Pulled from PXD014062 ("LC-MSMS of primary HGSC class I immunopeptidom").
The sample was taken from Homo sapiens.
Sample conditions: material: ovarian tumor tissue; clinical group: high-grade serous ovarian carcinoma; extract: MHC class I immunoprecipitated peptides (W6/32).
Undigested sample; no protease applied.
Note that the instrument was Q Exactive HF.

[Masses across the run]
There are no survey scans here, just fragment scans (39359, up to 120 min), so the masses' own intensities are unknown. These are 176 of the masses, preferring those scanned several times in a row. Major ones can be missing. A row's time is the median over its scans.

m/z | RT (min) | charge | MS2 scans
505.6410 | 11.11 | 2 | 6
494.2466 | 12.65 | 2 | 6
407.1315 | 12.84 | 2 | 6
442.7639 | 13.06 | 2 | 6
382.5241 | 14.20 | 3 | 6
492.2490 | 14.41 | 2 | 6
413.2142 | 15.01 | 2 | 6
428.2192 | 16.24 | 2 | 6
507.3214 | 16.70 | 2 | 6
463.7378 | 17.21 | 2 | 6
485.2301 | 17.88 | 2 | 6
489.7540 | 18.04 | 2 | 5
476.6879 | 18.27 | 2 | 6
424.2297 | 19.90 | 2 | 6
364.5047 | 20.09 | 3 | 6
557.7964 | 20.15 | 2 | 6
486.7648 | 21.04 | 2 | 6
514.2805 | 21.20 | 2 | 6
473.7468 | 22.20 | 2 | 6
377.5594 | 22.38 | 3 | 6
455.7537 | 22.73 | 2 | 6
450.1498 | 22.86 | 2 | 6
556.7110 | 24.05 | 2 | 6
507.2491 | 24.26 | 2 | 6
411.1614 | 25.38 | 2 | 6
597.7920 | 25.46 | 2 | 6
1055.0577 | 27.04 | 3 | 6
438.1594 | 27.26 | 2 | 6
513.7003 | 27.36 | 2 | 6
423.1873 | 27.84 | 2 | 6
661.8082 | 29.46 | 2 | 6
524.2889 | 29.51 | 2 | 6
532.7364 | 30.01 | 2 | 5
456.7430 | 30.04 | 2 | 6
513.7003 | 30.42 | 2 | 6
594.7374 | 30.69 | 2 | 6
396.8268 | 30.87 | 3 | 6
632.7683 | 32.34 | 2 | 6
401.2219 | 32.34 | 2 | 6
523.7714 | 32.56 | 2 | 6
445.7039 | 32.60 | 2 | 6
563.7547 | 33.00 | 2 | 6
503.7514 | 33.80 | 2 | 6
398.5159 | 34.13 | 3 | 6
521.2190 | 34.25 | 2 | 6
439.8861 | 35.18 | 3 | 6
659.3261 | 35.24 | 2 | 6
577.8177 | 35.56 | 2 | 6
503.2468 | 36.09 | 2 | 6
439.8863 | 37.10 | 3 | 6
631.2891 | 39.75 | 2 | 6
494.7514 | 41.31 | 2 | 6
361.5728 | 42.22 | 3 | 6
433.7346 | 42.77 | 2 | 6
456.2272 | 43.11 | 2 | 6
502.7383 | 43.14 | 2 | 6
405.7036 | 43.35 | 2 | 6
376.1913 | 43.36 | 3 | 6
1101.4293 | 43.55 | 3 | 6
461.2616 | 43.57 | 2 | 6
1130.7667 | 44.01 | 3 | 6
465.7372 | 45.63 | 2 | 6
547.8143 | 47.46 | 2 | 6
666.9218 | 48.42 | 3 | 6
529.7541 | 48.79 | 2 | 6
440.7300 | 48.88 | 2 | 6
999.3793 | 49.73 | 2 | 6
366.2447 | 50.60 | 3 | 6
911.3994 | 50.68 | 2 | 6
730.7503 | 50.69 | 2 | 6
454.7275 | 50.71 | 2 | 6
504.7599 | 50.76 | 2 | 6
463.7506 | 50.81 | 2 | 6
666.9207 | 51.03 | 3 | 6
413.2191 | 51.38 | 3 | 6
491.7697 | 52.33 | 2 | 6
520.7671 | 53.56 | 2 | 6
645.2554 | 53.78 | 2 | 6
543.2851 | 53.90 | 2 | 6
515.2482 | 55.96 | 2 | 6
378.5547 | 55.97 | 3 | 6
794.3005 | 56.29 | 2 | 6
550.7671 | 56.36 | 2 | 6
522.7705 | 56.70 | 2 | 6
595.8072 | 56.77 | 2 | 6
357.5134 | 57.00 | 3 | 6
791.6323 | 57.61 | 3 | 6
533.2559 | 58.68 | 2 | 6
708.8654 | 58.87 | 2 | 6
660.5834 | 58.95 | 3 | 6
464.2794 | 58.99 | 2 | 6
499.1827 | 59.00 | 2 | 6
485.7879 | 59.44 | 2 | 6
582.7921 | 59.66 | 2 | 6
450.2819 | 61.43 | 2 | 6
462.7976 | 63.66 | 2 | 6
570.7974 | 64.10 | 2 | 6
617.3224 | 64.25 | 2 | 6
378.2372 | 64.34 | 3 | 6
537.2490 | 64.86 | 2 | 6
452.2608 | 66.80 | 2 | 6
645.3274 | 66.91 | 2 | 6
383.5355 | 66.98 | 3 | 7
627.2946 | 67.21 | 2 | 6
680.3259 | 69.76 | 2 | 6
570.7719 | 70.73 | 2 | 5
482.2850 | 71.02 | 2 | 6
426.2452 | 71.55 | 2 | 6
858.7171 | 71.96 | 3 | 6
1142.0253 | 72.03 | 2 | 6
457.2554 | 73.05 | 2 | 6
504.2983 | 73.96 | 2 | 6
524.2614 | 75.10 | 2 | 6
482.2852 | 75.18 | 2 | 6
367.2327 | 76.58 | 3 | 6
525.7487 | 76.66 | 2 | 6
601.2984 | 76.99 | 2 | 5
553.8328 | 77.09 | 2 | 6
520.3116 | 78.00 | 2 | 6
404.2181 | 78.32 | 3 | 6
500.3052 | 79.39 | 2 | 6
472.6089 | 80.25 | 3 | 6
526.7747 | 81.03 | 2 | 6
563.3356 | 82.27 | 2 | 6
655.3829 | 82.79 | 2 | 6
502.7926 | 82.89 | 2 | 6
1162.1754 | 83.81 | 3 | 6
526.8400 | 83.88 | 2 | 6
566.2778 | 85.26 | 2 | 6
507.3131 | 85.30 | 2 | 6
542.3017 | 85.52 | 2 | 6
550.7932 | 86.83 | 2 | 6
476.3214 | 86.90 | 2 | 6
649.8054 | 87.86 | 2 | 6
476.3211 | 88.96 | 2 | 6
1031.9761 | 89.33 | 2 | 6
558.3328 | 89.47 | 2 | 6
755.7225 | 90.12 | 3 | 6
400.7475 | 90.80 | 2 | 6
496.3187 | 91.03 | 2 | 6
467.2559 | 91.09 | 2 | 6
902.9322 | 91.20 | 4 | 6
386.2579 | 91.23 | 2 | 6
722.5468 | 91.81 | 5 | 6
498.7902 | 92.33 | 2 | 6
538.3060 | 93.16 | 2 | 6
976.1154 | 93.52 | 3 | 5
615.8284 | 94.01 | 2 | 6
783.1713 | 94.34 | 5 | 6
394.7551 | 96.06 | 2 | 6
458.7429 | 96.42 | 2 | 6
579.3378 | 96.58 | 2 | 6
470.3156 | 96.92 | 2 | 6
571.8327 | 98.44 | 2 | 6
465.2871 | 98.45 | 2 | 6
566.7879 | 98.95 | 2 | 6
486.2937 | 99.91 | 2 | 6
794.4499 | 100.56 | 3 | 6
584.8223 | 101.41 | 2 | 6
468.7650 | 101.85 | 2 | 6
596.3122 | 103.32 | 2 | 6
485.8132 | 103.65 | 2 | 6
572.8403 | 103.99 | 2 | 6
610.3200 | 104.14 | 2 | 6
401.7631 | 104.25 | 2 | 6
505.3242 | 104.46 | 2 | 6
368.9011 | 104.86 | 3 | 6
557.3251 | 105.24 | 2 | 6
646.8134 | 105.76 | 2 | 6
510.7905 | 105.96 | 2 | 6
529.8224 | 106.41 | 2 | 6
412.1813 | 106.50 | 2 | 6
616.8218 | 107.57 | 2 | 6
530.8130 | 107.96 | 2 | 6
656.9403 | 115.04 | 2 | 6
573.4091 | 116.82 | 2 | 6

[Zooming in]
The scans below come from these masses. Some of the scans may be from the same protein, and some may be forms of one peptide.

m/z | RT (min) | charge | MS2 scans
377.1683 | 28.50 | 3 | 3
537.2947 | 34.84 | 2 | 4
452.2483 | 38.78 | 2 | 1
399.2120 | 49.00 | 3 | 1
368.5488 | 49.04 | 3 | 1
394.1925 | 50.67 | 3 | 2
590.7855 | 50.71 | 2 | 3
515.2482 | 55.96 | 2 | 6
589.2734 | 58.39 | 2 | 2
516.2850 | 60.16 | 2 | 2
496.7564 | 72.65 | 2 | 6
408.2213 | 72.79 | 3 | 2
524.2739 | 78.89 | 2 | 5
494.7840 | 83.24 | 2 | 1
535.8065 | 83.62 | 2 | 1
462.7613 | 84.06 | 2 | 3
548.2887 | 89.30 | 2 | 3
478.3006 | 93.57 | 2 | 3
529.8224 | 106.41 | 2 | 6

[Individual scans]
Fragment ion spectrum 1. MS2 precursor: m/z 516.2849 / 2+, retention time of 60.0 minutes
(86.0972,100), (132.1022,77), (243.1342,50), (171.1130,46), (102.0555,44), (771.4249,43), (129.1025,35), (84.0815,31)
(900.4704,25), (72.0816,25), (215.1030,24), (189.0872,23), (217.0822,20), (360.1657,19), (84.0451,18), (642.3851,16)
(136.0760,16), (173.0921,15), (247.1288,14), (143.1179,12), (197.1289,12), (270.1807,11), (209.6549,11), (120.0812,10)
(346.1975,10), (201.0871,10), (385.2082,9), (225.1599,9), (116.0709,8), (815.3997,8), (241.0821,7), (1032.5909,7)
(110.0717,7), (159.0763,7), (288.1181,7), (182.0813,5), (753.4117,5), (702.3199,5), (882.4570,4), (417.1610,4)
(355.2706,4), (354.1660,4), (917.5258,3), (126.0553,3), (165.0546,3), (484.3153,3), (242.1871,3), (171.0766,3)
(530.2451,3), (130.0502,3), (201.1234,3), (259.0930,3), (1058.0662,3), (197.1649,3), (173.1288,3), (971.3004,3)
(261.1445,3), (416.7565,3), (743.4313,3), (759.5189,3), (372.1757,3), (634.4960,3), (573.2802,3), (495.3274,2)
Peak annotations:
| m/z | ion |
|---|---|
| 132.1022 | y1 +L |
| 261.1445 | y2 +E |
| 242.1871 | b2 +KL |
| 355.2706 | b3 +I |
| 484.3153 | b4 +E |
| 642.3851 | b6 +SA |
| 771.4249 | b7 +E |
| 900.4704 | b8 +E |
| 243.1342 | y2-H2O |
| 372.1757 | y3-H2O |
| 530.2451 | y5-H2O |
| 225.1599 | b2-NH3 |
| 753.4117 | b7-H2O |
| 882.4570 | b8-H2O |
| 743.4313 | a7 |
| 288.1181 | internal ESA |
| 417.1610 | internal ESAE |
| 84.0451 | E-H2O immonium |
| 84.0815 | K-NH3 immonium |
| 86.0972 | L/I immonium |
| 102.0555 | E immonium |
Interpretation: KLIESAEEL
Estimated confidence: 99%

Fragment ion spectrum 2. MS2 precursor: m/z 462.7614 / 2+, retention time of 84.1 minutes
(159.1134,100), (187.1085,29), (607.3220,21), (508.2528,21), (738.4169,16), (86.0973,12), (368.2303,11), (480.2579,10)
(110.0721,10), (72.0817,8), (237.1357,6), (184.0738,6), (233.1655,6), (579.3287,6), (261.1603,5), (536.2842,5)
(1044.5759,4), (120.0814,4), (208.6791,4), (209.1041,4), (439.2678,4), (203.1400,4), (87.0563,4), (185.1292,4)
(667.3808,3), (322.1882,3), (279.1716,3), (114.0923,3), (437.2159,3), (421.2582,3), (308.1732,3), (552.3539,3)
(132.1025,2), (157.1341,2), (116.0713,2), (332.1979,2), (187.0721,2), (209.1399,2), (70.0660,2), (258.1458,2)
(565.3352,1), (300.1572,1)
Peak annotations:
| m/z | ion |
|---|---|
| 132.1025 | y1 +L |
| 368.2303 | y3 +HV |
| 439.2678 | y4 +A |
| 552.3539 | y5 +L |
| 667.3808 | y6 +D |
| 738.4169 | y7 +A |
| 187.1085 | b2 +SV |
| 258.1458 | b3 +A |
| 114.0923 | y1-H2O |
| 421.2582 | y4-H2O |
| 159.1134 | a2 |
| 157.1341 | internal LA-CO |
| 185.1292 | internal LA |
| 187.0721 | internal AD |
| 209.1041 | internal AH |
| 209.1399 | internal HV-CO |
| 237.1357 | internal HV |
| 300.1572 | internal ADL |
| 308.1732 | internal AHV |
| 322.1882 | internal LAH |
| 437.2159 | internal DLAH |
| 72.0817 | V immonium |
| 86.0973 | L/I immonium |
| 110.0721 | H immonium |
Interpretation: SVADLAHVL
Estimated confidence: 99%

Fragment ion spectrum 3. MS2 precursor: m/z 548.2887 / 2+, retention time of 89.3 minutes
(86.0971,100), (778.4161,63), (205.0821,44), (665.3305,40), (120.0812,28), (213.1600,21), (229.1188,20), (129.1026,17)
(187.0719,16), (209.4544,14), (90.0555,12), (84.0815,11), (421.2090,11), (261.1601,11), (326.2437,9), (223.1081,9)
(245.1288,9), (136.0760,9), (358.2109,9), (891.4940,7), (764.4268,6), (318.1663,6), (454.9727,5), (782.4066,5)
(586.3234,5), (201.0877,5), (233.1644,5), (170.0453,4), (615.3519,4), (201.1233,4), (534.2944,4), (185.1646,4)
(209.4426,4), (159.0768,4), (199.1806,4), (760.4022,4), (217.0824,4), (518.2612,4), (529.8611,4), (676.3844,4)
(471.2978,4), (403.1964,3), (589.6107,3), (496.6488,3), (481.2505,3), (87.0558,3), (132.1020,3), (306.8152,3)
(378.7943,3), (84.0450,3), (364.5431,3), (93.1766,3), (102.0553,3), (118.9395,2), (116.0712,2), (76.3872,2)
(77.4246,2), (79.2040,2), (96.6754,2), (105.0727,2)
Peak annotations:
| m/z | ion |
|---|---|
| 90.0555 | y1 +A |
| 205.0821 | y2 +D |
| 318.1663 | y3 +L |
| 421.2090 | b3 +KEY |
| 518.2612 | b4 +P |
| 665.3305 | b5 +F |
| 778.4161 | b6 +I |
| 891.4940 | b7 +L |
| 187.0719 | y2-H2O |
| 403.1964 | b3-H2O |
| 760.4022 | b6-H2O |
| 201.1233 | internal LD-CO |
| 229.1188 | internal LD |
| 233.1644 | internal FI-CO |
| 245.1288 | internal PF |
| 261.1601 | internal FI |
| 358.2109 | internal PFI |
| 471.2978 | internal PFIL |
| 586.3234 | internal PFILD |
| 84.0450 | E-H2O immonium |
| 84.0815 | K-NH3 immonium |
| 86.0971 | L/I immonium |
| 102.0553 | E immonium |
| 120.0812 | F immonium |
| 136.0760 | Y immonium |
Interpretation: KEYPFILDA
Estimated confidence: 99%

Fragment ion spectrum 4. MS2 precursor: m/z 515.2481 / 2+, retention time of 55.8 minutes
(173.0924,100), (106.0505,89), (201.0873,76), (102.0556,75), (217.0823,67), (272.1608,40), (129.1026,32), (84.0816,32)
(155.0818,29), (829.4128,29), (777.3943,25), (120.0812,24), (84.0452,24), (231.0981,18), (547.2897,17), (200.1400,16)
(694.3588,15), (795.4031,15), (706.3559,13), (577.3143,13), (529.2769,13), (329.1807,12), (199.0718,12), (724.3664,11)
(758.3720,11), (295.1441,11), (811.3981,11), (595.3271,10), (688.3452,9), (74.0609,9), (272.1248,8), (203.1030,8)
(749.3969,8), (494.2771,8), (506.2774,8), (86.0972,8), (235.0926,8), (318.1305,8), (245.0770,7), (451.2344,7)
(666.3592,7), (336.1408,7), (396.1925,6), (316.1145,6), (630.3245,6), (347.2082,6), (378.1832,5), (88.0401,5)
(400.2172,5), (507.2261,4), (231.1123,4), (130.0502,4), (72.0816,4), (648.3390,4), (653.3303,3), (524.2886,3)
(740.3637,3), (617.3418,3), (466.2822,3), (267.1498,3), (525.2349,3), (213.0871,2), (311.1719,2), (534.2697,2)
Peak annotations:
| m/z | ion |
|---|---|
| 106.0505 | y1 +S |
| 235.0926 | y2 +E |
| 336.1408 | y3 +T |
| 758.3720 | y6 +KFF |
| 829.4128 | y7 +A |
| 201.0873 | b2 +AE |
| 272.1248 | b3 +A |
| 400.2172 | b4 +K |
| 547.2897 | b5 +F |
| 694.3588 | b6 +F |
| 795.4031 | b7 +T |
| 88.0401 | y1-H2O |
| 217.0823 | y2-H2O |
| 318.1305 | y3-H2O |
| 740.3637 | y6-H2O |
| 811.3981 | y7-H2O |
| 529.2769 | b5-H2O |
| 777.3943 | b7-H2O |
| 173.0924 | a2 |
| 666.3592 | a6 |
| 200.1400 | internal AK |
| 203.1030 | internal TE-CO |
| 213.0871 | internal TE-H2O |
| 231.0981 | internal TE |
| 267.1498 | internal FF-CO |
| 295.1441 | internal FF |
| 311.1719 | internal EAK-H2O |
| 329.1807 | internal EAK |
| 347.2082 | internal AKF |
| 378.1832 | internal FFT-H2O |
| 396.1925 | internal FFT |
| 494.2771 | internal AKFF |
| 524.2886 | internal KFFT |
| 525.2349 | internal FFTE |
| 74.0609 | T immonium |
| 84.0452 | E-H2O immonium |
| 84.0816 | K-NH3 immonium |
| 102.0556 | E immonium |
| 120.0812 | F immonium |
Interpretation: AEAKFFTES
Estimated confidence: 99%

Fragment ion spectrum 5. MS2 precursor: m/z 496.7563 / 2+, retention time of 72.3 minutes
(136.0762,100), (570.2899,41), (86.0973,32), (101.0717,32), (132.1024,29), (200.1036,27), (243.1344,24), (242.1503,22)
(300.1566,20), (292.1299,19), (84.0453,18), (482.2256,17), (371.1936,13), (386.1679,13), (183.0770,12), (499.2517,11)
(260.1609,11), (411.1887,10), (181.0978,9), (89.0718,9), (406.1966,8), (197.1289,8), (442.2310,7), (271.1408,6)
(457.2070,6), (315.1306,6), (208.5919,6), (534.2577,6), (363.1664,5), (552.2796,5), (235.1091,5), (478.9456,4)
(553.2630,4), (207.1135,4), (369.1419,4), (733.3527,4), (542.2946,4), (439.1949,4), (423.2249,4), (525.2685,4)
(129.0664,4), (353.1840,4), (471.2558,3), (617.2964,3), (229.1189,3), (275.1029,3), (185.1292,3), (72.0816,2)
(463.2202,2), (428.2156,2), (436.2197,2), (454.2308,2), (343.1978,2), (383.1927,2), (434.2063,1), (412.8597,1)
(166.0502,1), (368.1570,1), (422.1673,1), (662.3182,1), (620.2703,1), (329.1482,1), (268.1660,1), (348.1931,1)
Peak annotations:
| m/z | ion |
|---|---|
| 132.1024 | y1 +L |
| 260.1609 | y2 +Q |
| 423.2249 | y3 +Y |
| 200.1036 | b2 +QA |
| 271.1408 | b3 +A |
| 386.1679 | b4 +D |
| 499.2517 | b5 +L |
| 570.2899 | b6 +A |
| 733.3527 | b7 +Y |
| 242.1503 | y2-H2O |
| 243.1344 | y2-NH3 |
| 406.1966 | y3-NH3 |
| 183.0770 | b2-NH3 |
| 368.1570 | b4-H2O |
| 369.1419 | b4-NH3 |
| 482.2256 | b5-NH3 |
| 552.2796 | b6-H2O |
| 553.2630 | b6-NH3 |
| 101.0717 | a1 |
| 471.2558 | a5 |
| 542.2946 | a6 |
| 185.1292 | internal LA |
| 207.1135 | internal AY-CO |
| 229.1189 | internal DL |
| 235.1091 | internal AY |
| 292.1299 | internal YQ |
| 300.1566 | internal ADL |
| 348.1931 | internal LAY |
| 363.1664 | internal AYQ |
| 371.1936 | internal AADL |
| 463.2202 | internal DLAY |
| 84.0453 | Q-NH3 immonium |
| 86.0973 | L/I immonium |
| 136.0762 | Y immonium |
Interpretation: QAADLAYQL
Estimated confidence: 55%
Alternative assignments: AQADLAYQL, probability 40%
Another sequence also explains some of the peaks.

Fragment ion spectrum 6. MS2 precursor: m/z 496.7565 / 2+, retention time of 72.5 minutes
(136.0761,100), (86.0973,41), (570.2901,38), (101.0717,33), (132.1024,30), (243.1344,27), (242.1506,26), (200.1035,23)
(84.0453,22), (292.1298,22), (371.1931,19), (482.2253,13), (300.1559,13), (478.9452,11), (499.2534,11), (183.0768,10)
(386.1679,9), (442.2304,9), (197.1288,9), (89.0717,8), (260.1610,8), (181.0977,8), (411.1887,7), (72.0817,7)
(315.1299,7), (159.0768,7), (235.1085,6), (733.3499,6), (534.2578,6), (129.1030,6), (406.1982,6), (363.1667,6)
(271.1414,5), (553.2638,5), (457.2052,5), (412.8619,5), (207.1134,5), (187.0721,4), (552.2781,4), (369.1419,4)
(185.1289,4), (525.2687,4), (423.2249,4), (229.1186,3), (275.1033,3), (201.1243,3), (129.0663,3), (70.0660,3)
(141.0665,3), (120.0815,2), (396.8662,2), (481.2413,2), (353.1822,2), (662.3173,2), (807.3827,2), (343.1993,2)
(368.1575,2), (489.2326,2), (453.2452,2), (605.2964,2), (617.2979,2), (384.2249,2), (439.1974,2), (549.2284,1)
Peak annotations:
| m/z | ion |
|---|---|
| 132.1024 | y1 +L |
| 260.1610 | y2 +Q |
| 423.2249 | y3 +Y |
| 200.1035 | b2 +QA |
| 271.1414 | b3 +A |
| 386.1679 | b4 +D |
| 499.2534 | b5 +L |
| 570.2901 | b6 +A |
| 733.3499 | b7 +Y |
| 242.1506 | y2-H2O |
| 243.1344 | y2-NH3 |
| 406.1982 | y3-NH3 |
| 183.0768 | b2-NH3 |
| 368.1575 | b4-H2O |
| 369.1419 | b4-NH3 |
| 481.2413 | b5-H2O |
| 482.2253 | b5-NH3 |
| 552.2781 | b6-H2O |
| 553.2638 | b6-NH3 |
| 101.0717 | a1 |
| 159.0768 | internal AD-CO |
| 185.1289 | internal LA |
| 187.0721 | internal AD |
| 201.1243 | internal DL-CO |
| 207.1134 | internal AY-CO |
| 229.1186 | internal DL |
| 235.1085 | internal AY |
| 292.1298 | internal YQ |
| 300.1559 | internal ADL |
| 363.1667 | internal AYQ |
| 371.1931 | internal AADL |
| 84.0453 | Q-NH3 immonium |
| 86.0973 | L/I immonium |
| 136.0761 | Y immonium |
Interpretation: QAADLAYQL
Estimated confidence: 70%
Alternative assignments: AQADLAYQL, probability 25%
Another sequence also explains some of the peaks.

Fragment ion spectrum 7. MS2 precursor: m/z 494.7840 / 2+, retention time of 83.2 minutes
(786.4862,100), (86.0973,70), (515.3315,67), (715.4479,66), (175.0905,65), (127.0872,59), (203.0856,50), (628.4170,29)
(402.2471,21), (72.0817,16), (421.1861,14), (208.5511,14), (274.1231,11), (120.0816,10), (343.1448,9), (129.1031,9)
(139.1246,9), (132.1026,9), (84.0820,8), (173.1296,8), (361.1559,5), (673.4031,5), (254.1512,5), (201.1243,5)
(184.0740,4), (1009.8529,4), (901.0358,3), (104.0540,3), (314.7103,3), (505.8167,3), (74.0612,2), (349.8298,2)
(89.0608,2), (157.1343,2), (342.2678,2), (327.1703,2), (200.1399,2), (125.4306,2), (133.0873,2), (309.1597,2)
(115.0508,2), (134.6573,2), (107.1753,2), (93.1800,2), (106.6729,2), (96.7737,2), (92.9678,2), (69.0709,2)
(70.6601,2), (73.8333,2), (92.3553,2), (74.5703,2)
Peak annotations:
| m/z | ion |
|---|---|
| 132.1026 | y1 +L |
| 402.2471 | y3 +NR |
| 515.3315 | y4 +I |
| 628.4170 | y5 +I |
| 314.7103 | y5++ |
| 715.4479 | y6 +S |
| 786.4862 | y7 +A |
| 203.0856 | b2 +AM |
| 274.1231 | b3 +A |
| 361.1559 | b4 +S |
| 343.1448 | b4-H2O |
| 175.0905 | a2 |
| 173.1296 | internal SI-CO |
| 201.1243 | internal SI |
| 86.0973 | L/I immonium |
| 104.0540 | M immonium |
Interpretation: AMASIINRL
Estimated confidence: 99%

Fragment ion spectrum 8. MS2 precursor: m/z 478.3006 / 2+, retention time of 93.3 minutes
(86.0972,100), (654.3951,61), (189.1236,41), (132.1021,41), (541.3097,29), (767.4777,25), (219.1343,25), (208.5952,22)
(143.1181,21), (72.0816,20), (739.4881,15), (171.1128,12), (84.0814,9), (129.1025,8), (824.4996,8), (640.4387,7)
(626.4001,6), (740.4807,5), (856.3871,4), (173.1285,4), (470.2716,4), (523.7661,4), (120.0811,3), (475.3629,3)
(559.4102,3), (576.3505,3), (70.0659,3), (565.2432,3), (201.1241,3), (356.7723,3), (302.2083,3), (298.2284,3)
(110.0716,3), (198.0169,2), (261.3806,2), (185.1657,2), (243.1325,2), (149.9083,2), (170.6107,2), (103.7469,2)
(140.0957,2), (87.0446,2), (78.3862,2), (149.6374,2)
Peak annotations:
| m/z | ion |
|---|---|
| 132.1021 | y1 +L |
| 189.1236 | y2 +G |
| 302.2083 | y3 +L |
| 470.2716 | b4 |
| 541.3097 | b5 +A |
| 654.3951 | b6 +I |
| 767.4777 | b7 +L |
| 824.4996 | b8 +G |
| 171.1128 | y2-H2O |
| 626.4001 | a6 |
| 739.4881 | a7 |
| 72.0816 | V immonium |
| 86.0972 | L/I immonium |
Interpretation: RVVDAILGL
Estimated confidence: 50%
Alternative assignments: ELARALLGL, probability 35%
Another sequence also explains some of the peaks.

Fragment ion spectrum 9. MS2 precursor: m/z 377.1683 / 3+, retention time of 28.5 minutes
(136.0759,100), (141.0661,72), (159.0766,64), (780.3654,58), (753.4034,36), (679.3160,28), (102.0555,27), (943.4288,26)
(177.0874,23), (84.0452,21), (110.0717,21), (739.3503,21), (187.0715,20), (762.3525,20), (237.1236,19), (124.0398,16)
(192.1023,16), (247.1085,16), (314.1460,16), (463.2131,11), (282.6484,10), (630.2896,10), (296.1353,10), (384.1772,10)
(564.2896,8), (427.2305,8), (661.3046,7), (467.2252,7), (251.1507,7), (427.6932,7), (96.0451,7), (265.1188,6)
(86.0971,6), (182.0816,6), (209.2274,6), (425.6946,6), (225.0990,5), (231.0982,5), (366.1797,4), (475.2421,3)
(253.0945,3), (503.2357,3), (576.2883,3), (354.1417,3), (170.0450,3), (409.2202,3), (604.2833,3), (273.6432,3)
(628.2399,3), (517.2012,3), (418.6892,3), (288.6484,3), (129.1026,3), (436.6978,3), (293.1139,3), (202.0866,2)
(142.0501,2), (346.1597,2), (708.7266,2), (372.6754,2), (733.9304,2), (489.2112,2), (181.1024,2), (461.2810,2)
Peak annotations:
| m/z | ion |
|---|---|
| 177.0874 | y2 +SA |
| 314.1460 | y3 +H |
| 427.2305 | y4 +L |
| 564.2896 | y5 +H |
| 282.6484 | y5++ |
| 679.3160 | y6 +D |
| 780.3654 | y7 +T |
| 943.4288 | y8 +Y |
| 187.0715 | b2 +GE |
| 296.1353 | y3-H2O |
| 409.2202 | y4-H2O |
| 273.6432 | y5-H2O++ |
| 661.3046 | y6-H2O |
| 762.3525 | y7-H2O |
| 463.2131 | y8-H2O++ |
| 159.0766 | a2 |
| 225.0990 | internal HS |
| 237.1236 | internal YT-CO |
| 247.1085 | internal YT-H2O |
| 251.1507 | internal HL |
| 253.0945 | internal DH |
| 265.1188 | internal YT |
| 293.1139 | internal EY |
| 354.1417 | internal TDH |
| 366.1797 | internal DHL |
| 467.2252 | internal TDHL |
| 475.2421 | internal HLHS |
| 503.2357 | internal DHLH |
| 517.2012 | internal YTDH |
| 84.0452 | E-H2O immonium |
| 86.0971 | L/I immonium |
| 102.0555 | E immonium |
| 110.0717 | H immonium |
| 136.0759 | Y immonium |
Interpretation: GEYTDHLHSA
Estimated confidence: 99%

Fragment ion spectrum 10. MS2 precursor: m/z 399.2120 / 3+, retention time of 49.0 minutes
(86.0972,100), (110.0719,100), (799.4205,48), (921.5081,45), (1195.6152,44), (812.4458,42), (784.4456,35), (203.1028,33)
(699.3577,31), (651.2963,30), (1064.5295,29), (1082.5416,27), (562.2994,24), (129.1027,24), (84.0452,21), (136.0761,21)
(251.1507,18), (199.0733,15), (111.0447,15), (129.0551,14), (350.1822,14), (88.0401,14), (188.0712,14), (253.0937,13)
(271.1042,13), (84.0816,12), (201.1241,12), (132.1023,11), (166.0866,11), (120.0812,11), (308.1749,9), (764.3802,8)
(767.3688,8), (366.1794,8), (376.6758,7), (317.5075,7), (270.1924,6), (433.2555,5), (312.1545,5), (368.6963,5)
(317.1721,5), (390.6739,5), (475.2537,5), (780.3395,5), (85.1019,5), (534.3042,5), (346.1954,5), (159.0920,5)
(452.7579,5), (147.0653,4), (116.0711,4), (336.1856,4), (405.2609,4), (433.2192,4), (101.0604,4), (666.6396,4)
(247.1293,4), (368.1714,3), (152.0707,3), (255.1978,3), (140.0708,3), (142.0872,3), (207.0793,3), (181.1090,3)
Peak annotations:
| m/z | ion |
|---|---|
| 132.1023 | y1 +L |
| 247.1293 | y2 +D |
| 270.1924 | b2 +RL |
| 433.2555 | b3 +Y |
| 562.2994 | b4 +E |
| 699.3577 | b5 +H |
| 350.1822 | b5++ |
| 812.4458 | b6 +I |
| 475.2537 | b7++ +H |
| 1064.5295 | b8 +D |
| 366.1794 | y3-H2O |
| 405.2609 | a3 |
| 534.3042 | a4 |
| 784.4456 | a6 |
| 1195.6152 | parent |
| 251.1507 | internal HI |
| 253.0937 | internal HD |
| 84.0452 | E-H2O immonium |
| 86.0972 | L/I immonium |
| 88.0401 | D immonium |
| 110.0719 | H immonium |
| 136.0761 | Y immonium |
Interpretation: RLYEHIHDL
Estimated confidence: 99%

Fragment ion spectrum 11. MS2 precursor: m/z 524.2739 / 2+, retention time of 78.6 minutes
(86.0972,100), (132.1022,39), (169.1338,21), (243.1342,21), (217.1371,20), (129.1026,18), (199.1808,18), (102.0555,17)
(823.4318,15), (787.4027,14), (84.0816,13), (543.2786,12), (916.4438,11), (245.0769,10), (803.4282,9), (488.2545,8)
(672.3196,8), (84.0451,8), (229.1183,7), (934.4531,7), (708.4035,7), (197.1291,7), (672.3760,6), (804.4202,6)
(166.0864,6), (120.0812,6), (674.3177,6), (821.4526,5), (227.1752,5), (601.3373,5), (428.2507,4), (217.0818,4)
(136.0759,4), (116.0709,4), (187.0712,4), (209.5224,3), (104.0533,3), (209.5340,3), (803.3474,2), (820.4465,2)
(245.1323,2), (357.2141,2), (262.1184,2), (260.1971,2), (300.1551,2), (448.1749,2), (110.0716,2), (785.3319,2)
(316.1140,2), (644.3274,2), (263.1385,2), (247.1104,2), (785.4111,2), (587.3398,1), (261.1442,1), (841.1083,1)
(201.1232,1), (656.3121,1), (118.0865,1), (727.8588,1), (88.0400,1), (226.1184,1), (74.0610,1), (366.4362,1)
Peak annotations:
| m/z | ion |
|---|---|
| 132.1022 | y1 +L |
| 261.1442 | y2 +E |
| 934.4531 | y8 |
| 245.1323 | b2 +LM |
| 488.2545 | b4 +KD |
| 601.3373 | b5 +L |
| 672.3760 | b6 +A |
| 787.4027 | b7 +D |
| 916.4438 | b8 +E |
| 243.1342 | y2-H2O |
| 785.4111 | y7-H2O |
| 217.1371 | a2 |
| 187.0712 | internal AD |
| 201.1232 | internal DL-CO |
| 217.0818 | internal DE-CO |
| 229.1183 | internal DL |
| 245.0769 | internal DE |
| 300.1551 | internal DLA |
| 316.1140 | internal ADE |
| 357.2141 | internal KDL |
| 428.2507 | internal KDLA |
| 84.0451 | E-H2O immonium |
| 84.0816 | K-NH3 immonium |
| 86.0972 | L/I immonium |
| 88.0400 | D immonium |
| 102.0555 | E immonium |
| 104.0533 | M immonium |
Interpretation: LMKDLADEL
Estimated confidence: 99%

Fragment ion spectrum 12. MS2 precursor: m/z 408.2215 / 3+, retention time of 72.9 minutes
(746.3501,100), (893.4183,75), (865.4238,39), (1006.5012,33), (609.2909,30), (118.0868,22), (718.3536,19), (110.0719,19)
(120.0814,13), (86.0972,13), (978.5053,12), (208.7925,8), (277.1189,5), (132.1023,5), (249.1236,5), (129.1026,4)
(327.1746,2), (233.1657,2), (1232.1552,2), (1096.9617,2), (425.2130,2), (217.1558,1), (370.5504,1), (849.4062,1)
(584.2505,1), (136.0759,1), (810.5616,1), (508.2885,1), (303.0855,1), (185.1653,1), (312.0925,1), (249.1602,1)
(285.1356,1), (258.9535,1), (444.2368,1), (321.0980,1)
Peak annotations:
| m/z | ion |
|---|---|
| 118.0868 | y1 +V |
| 217.1558 | y2 +V |
| 609.2909 | b4 |
| 746.3501 | b5 +H |
| 893.4183 | b6 +F |
| 1006.5012 | b7 +L |
| 444.2368 | a3 |
| 718.3536 | a5 |
| 865.4238 | a6 |
| 978.5053 | a7 |
| 285.1356 | internal HF |
| 86.0972 | L/I immonium |
| 110.0719 | H immonium |
| 120.0814 | F immonium |
Interpretation: REWHHFLVV
Estimated confidence: 99%

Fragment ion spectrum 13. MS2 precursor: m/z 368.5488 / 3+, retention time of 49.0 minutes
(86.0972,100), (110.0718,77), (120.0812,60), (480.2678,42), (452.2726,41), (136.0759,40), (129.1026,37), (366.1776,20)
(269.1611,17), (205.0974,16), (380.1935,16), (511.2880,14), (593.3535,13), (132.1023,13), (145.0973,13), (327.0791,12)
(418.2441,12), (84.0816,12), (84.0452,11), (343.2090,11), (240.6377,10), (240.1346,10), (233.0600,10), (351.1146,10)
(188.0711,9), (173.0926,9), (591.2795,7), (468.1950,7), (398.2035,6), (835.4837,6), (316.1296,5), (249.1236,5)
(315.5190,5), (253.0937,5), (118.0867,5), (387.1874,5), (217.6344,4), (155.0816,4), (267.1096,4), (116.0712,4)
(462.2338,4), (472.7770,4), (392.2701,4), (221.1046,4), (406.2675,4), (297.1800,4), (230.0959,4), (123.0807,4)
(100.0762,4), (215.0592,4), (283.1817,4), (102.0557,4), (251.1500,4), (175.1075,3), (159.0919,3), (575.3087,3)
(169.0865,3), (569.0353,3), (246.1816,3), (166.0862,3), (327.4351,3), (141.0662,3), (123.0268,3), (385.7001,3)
Peak annotations:
| m/z | ion |
|---|---|
| 132.1023 | y1 +L |
| 269.1611 | y2 +H |
| 398.2035 | y3 +E |
| 511.2880 | y4 +I |
| 343.2090 | b3 +RVS |
| 480.2678 | b4 +H |
| 240.6377 | b4++ |
| 593.3535 | b5 +L |
| 297.1800 | b5++ |
| 835.4837 | b7 +IE |
| 418.2441 | b7++ |
| 251.1500 | y2-H2O |
| 380.1935 | y3-H2O |
| 452.2726 | a4 |
| 267.1096 | internal EH |
| 84.0452 | E-H2O immonium |
| 86.0972 | L/I immonium |
| 102.0557 | E immonium |
| 110.0718 | H immonium |
Interpretation: RVSHLIEHL
Estimated confidence: 99%

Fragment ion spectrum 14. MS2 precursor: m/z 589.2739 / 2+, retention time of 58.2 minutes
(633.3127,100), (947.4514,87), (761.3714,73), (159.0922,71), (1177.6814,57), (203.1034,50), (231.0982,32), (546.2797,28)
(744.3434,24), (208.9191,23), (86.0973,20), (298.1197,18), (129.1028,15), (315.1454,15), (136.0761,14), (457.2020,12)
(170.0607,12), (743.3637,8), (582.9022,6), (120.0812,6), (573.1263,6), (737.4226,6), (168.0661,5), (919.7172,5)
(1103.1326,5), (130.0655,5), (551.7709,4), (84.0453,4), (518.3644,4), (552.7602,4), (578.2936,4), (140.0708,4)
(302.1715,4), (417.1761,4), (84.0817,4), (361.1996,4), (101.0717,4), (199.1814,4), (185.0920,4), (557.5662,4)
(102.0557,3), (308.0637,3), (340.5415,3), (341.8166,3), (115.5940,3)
Peak annotations:
| m/z | ion |
|---|---|
| 361.1996 | y2 +RW |
| 546.2797 | y4 +GQ |
| 633.3127 | y5 +S |
| 761.3714 | y6 +Q |
| 947.4514 | y7 +W |
| 231.0982 | b2 +TE |
| 417.1761 | b3 +W |
| 743.3637 | y6-H2O |
| 744.3434 | y6-NH3 |
| 203.1034 | a2 |
| 315.1454 | internal WQ |
| 84.0453 | E-H2O immonium |
| 101.0717 | Q immonium |
| 102.0557 | E immonium |
| 159.0922 | W immonium |
Interpretation: TEWQSGQRW
Estimated confidence: 99%

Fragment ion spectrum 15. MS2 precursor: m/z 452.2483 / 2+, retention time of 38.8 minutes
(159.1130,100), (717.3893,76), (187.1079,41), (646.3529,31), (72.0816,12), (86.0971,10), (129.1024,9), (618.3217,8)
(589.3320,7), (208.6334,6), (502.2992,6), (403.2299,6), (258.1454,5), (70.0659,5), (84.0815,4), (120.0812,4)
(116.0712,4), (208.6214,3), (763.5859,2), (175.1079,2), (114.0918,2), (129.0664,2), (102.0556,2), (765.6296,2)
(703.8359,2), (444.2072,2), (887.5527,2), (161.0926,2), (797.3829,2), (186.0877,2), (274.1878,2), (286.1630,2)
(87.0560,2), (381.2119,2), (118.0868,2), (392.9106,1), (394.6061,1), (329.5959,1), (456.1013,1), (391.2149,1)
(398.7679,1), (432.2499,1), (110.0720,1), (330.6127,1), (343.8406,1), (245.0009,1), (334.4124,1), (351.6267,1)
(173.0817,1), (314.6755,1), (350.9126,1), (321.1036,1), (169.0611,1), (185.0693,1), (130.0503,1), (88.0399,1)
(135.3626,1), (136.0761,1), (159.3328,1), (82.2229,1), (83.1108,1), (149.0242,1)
Peak annotations:
| m/z | ion |
|---|---|
| 118.0868 | y1 +V |
| 274.1878 | y2 +R |
| 403.2299 | y3 +E |
| 502.2992 | y4 +V |
| 589.3320 | y5 +S |
| 646.3529 | y6 +G |
| 717.3893 | y7 +A |
| 187.1079 | b2 +SV |
| 258.1454 | b3 +A |
| 286.1630 | y5-H2O++ |
| 314.6755 | y6-H2O++ |
| 159.1130 | a2 |
| 129.0664 | internal AG |
| 72.0816 | V immonium |
| 102.0556 | E immonium |
Interpretation: SVAGSVERV
Estimated confidence: 99%

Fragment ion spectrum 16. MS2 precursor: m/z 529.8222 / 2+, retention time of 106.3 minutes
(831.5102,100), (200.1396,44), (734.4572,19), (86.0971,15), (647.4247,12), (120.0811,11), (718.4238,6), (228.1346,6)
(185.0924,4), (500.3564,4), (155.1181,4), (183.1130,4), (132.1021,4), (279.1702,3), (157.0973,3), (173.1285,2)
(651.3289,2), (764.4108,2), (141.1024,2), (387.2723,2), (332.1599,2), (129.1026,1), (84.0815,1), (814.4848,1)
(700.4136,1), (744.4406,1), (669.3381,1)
Peak annotations:
| m/z | ion |
|---|---|
| 132.1021 | y1 +L |
| 387.2723 | y3 +VR |
| 500.3564 | y4 +I |
| 647.4247 | y5 +F |
| 734.4572 | y6 +S |
| 831.5102 | y7 +P |
| 228.1346 | b2 +NI |
| 814.4848 | y7-NH3 |
| 200.1396 | a2 |
| 157.0973 | internal PS-CO |
| 185.0924 | internal PS |
| 332.1599 | internal PSF |
| 700.4136 | internal PSFIVR |
| 86.0971 | L/I immonium |
| 120.0811 | F immonium |
Interpretation: NIPSFIVRL
Estimated confidence: 99%

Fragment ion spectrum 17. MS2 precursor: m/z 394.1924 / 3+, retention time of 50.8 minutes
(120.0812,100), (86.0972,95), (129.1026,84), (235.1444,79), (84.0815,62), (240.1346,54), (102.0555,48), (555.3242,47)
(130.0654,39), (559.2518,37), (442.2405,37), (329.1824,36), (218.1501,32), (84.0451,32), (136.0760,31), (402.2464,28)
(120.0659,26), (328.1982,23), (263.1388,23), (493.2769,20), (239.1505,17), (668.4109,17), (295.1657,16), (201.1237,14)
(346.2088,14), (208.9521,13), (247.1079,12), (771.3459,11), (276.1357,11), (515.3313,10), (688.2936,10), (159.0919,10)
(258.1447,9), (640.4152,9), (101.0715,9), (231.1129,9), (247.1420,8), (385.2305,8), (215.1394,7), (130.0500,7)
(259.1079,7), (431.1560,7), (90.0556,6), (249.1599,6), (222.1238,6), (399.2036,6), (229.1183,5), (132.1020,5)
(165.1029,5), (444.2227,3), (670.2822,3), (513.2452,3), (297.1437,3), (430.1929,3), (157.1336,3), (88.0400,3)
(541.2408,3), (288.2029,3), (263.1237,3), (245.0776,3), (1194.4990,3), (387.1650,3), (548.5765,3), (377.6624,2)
Peak annotations:
| m/z | ion |
|---|---|
| 90.0556 | y1 +A |
| 218.1501 | y2 +K |
| 346.2088 | y3 +Q |
| 493.2769 | y4 +F |
| 247.1420 | y4++ |
| 258.1447 | b2 +KE |
| 444.2227 | b3 +W |
| 559.2518 | b4 +D |
| 688.2936 | b5 +E |
| 201.1237 | y2-NH3 |
| 328.1982 | y3-H2O |
| 329.1824 | y3-NH3 |
| 240.1346 | b2-H2O |
| 541.2408 | b4-H2O |
| 670.2822 | b5-H2O |
| 431.1560 | internal EWD |
| 84.0451 | E-H2O immonium |
| 84.0815 | K-NH3 immonium |
| 88.0400 | D immonium |
| 101.0715 | Q immonium |
| 102.0555 | E immonium |
| 120.0812 | F immonium |
| 159.0919 | W immonium |
Interpretation: KEWDEFQKA
Estimated confidence: 99%

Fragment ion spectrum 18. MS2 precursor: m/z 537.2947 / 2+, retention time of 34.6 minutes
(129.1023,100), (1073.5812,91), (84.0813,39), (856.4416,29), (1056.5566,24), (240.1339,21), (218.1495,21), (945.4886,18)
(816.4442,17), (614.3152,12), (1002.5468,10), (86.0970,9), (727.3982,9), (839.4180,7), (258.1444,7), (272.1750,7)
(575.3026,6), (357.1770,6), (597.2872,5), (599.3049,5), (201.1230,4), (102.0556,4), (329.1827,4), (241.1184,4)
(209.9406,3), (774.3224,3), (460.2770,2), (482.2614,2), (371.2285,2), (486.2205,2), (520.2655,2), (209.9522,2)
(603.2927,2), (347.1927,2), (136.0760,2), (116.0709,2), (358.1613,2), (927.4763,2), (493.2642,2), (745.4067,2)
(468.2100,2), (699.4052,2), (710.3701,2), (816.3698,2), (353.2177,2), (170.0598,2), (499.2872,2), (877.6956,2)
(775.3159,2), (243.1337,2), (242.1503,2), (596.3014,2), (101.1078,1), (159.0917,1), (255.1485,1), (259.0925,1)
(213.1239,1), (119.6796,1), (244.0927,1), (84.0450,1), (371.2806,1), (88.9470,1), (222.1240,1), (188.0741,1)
Peak annotations:
| m/z | ion |
|---|---|
| 218.1495 | y2 +KA |
| 347.1927 | y3 +E |
| 460.2770 | y4 +L |
| 575.3026 | y5 +D |
| 816.4442 | y7 +IQ |
| 945.4886 | y8 +E |
| 258.1444 | b2 +KE |
| 371.2285 | b3 +I |
| 499.2872 | b4 +Q |
| 614.3152 | b5 +D |
| 727.3982 | b6 +L |
| 856.4416 | b7 +E |
| 201.1230 | y2-NH3 |
| 329.1827 | y3-H2O |
| 927.4763 | y8-H2O |
| 240.1339 | b2-H2O |
| 241.1184 | b2-NH3 |
| 353.2177 | b3-H2O |
| 482.2614 | b4-NH3 |
| 596.3014 | b5-H2O |
| 597.2872 | b5-NH3 |
| 710.3701 | b6-NH3 |
| 839.4180 | b7-NH3 |
| 101.1078 | a1 |
| 699.4052 | a6 |
| 1073.5812 | parent |
| 357.1770 | internal IQD |
| 358.1613 | internal DLE |
| 486.2205 | internal EIQD |
| 84.0450 | E-H2O immonium |
| 84.0813 | K-NH3 immonium |
| 86.0970 | L/I immonium |
| 102.0556 | E immonium |
Interpretation: KEIQDLEKA
Estimated confidence: 99%

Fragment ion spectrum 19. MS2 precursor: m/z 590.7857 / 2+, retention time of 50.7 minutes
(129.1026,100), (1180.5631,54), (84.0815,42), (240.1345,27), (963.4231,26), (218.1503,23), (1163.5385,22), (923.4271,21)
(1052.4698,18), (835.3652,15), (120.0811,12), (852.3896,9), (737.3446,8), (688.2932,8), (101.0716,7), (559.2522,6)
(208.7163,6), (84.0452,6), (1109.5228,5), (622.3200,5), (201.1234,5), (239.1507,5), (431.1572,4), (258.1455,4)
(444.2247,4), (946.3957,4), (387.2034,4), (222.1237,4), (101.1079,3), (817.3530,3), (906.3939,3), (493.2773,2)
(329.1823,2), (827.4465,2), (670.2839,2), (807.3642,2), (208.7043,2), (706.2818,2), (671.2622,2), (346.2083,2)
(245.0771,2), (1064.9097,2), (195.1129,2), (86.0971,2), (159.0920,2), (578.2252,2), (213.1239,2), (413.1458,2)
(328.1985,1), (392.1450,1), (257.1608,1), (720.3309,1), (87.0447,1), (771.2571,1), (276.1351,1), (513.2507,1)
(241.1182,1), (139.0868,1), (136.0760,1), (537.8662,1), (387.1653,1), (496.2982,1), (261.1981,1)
Same neutral mass as scan 17, in a different charge state and at about the same time. Recurring here: that scan's b2, b3, b4, b5, y2, y3 and y4.
Peak annotations:
| m/z | ion |
|---|---|
| 218.1503 | y2 +KA |
| 346.2083 | y3 +Q |
| 493.2773 | y4 +F |
| 622.3200 | y5 +E |
| 737.3446 | y6 +D |
| 923.4271 | y7 +W |
| 1052.4698 | y8 +E |
| 258.1455 | b2 +KE |
| 444.2247 | b3 +W |
| 559.2522 | b4 +D |
| 688.2932 | b5 +E |
| 835.3652 | b6 +F |
| 963.4231 | b7 +Q |
| 201.1234 | y2-NH3 |
| 328.1985 | y3-H2O |
| 329.1823 | y3-NH3 |
| 906.3939 | y7-NH3 |
| 240.1345 | b2-H2O |
| 241.1182 | b2-NH3 |
| 670.2839 | b5-H2O |
| 671.2622 | b5-NH3 |
| 817.3530 | b6-H2O |
| 946.3957 | b7-NH3 |
| 101.1079 | a1 |
| 807.3642 | a6 |
| 1180.5631 | parent |
| 245.0771 | internal DE |
| 257.1608 | internal QK |
| 276.1351 | internal FQ |
| 392.1450 | internal DEF |
| 413.1458 | internal EWD-H2O |
| 431.1572 | internal EWD |
| 578.2252 | internal WDEF |
| 84.0452 | E-H2O immonium |
| 84.0815 | K-NH3 immonium |
| 101.0716 | Q immonium |
| 120.0811 | F immonium |
| 159.0920 | W immonium |
Interpretation: KEWDEFQKA
Estimated confidence: 99%

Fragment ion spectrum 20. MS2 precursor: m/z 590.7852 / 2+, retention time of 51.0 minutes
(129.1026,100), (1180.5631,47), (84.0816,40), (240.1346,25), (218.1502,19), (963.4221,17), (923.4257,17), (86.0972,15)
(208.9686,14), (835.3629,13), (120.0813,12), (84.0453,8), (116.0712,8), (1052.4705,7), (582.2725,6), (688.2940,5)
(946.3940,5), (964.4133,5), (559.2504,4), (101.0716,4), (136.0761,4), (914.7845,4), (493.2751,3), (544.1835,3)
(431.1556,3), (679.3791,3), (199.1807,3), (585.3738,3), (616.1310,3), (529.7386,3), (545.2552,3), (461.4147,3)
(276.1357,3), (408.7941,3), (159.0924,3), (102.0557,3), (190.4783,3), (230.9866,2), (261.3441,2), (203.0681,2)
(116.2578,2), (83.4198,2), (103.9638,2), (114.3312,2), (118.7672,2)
Same neutral mass as scan 17, in a different charge state and at about the same time. Recurring here: that scan's b4, b5, y2 and y4.
Peak annotations:
| m/z | ion |
|---|---|
| 218.1502 | y2 +KA |
| 493.2751 | y4 +FQ |
| 923.4257 | y7 +WDE |
| 1052.4705 | y8 +E |
| 559.2504 | b4 |
| 688.2940 | b5 +E |
| 835.3629 | b6 +F |
| 963.4221 | b7 +Q |
| 240.1346 | b2-H2O |
| 946.3940 | b7-NH3 |
| 582.2725 | parent-NH3++ |
| 1180.5631 | parent |
| 431.1556 | internal EWD |
| 84.0453 | E-H2O immonium |
| 84.0816 | K-NH3 immonium |
| 101.0716 | Q immonium |
| 102.0557 | E immonium |
| 120.0813 | F immonium |
| 159.0924 | W immonium |
Interpretation: KEWDEFQKA
Estimated confidence: 99%

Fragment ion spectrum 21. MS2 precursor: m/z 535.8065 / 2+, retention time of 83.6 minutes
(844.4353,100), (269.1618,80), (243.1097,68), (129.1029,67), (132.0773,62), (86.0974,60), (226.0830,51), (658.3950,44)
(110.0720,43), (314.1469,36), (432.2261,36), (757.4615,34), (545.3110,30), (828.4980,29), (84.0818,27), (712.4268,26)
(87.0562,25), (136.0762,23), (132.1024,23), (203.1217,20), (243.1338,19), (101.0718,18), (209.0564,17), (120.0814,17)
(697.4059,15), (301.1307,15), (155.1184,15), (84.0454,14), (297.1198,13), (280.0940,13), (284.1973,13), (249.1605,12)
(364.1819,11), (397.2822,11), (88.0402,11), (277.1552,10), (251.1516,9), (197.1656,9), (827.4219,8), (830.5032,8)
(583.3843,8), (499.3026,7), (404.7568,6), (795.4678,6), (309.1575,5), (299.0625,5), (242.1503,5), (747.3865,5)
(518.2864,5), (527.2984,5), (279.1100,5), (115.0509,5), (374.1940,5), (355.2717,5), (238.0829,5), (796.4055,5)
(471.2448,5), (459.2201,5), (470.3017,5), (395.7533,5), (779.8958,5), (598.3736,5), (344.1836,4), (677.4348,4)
Peak annotations:
| m/z | ion |
|---|---|
| 132.1024 | y1 +L |
| 269.1618 | y2 +H |
| 432.2261 | y3 +Y |
| 545.3110 | y4 +L |
| 658.3950 | y5 +I |
| 757.4615 | y6 +V |
| 828.4980 | y7 +A |
| 243.1097 | b2 +NQ |
| 314.1469 | b3 +A |
| 251.1516 | y2-H2O |
| 527.2984 | y4-H2O |
| 226.0830 | b2-NH3 |
| 297.1198 | b3-NH3 |
| 87.0562 | a1 |
| 249.1605 | internal LY-CO |
| 277.1552 | internal LY |
| 284.1973 | internal AVI |
| 301.1307 | internal YH |
| 397.2822 | internal AVIL |
| 84.0454 | Q-NH3 immonium |
| 86.0974 | L/I immonium |
| 101.0718 | Q immonium |
| 110.0720 | H immonium |
| 136.0762 | Y immonium |
Interpretation: NQAVILYHL
Estimated confidence: 90%

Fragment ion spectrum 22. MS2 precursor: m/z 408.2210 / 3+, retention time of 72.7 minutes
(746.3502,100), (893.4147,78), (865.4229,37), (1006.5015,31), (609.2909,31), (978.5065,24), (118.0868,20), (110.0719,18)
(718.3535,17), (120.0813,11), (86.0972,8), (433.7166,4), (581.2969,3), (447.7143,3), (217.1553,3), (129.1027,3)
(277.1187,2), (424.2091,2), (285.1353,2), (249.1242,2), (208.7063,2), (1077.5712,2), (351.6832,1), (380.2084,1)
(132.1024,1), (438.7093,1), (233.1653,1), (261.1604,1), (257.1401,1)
Same precursor as scan 12 and at about the same time. Recurring here: scan 12's b4, b5, b6, b7, y1 and y2.
Peak annotations:
| m/z | ion |
|---|---|
| 118.0868 | y1 +V |
| 217.1553 | y2 +V |
| 609.2909 | b4 |
| 746.3502 | b5 +H |
| 893.4147 | b6 +F |
| 1006.5015 | b7 +L |
| 581.2969 | a4 |
| 718.3535 | a5 |
| 865.4229 | a6 |
| 978.5065 | a7 |
| 233.1653 | internal FL-CO |
| 257.1401 | internal HF-CO |
| 261.1604 | internal FL |
| 285.1353 | internal HF |
| 86.0972 | L/I immonium |
| 110.0719 | H immonium |
| 120.0813 | F immonium |
Interpretation: REWHHFLVV
Estimated confidence: 99%

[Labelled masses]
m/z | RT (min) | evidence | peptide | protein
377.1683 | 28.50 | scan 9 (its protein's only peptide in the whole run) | GEYTDHLHSA | UBP1 (rests on one peptide)
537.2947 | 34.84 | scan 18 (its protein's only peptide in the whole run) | KEIQDLEKA | PALMD (rests on one peptide)
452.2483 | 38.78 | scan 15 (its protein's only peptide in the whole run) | SVAGSVERV | EXOSC2 (rests on one peptide)
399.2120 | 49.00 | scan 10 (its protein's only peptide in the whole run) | RLYEHIHDL | ECT2L (rests on one peptide)
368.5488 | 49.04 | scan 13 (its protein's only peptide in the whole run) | RVSHLIEHL | ZNF181 (rests on one peptide)
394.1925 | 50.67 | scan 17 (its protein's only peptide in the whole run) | KEWDEFQKA | ZNF830 (rests on one peptide)
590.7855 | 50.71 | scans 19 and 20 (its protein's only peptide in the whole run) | KEWDEFQKA | ZNF830 (rests on one peptide)
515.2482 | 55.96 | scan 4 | AEAKFFTES | SND1
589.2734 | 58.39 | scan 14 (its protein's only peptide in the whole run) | TEWQSGQRW | APOE (rests on one peptide)
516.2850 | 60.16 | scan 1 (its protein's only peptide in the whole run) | KLIESAEEL | DNAJC3 (rests on one peptide)
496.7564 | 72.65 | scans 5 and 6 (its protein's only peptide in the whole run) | QAADLAYQL (uncertain) | DIPK2B, if the peptide is right (rests on one peptide)
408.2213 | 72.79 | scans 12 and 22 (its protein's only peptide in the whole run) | REWHHFLVV | PEBP1 (rests on one peptide)
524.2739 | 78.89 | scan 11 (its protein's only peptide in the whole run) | LMKDLADEL | LDHA (rests on one peptide)
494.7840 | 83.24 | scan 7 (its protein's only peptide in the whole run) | AMASIINRL | DOCK7 (rests on one peptide)
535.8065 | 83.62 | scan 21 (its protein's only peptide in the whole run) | NQAVILYHL | CNOT10 (rests on one peptide)
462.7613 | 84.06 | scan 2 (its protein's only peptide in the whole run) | SVADLAHVL | P2RY10 (rests on one peptide)
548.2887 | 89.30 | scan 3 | KEYPFILDA | MTREX
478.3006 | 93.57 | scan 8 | RVVDAILGL (uncertain) | -
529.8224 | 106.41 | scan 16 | NIPSFIVRL | RPS9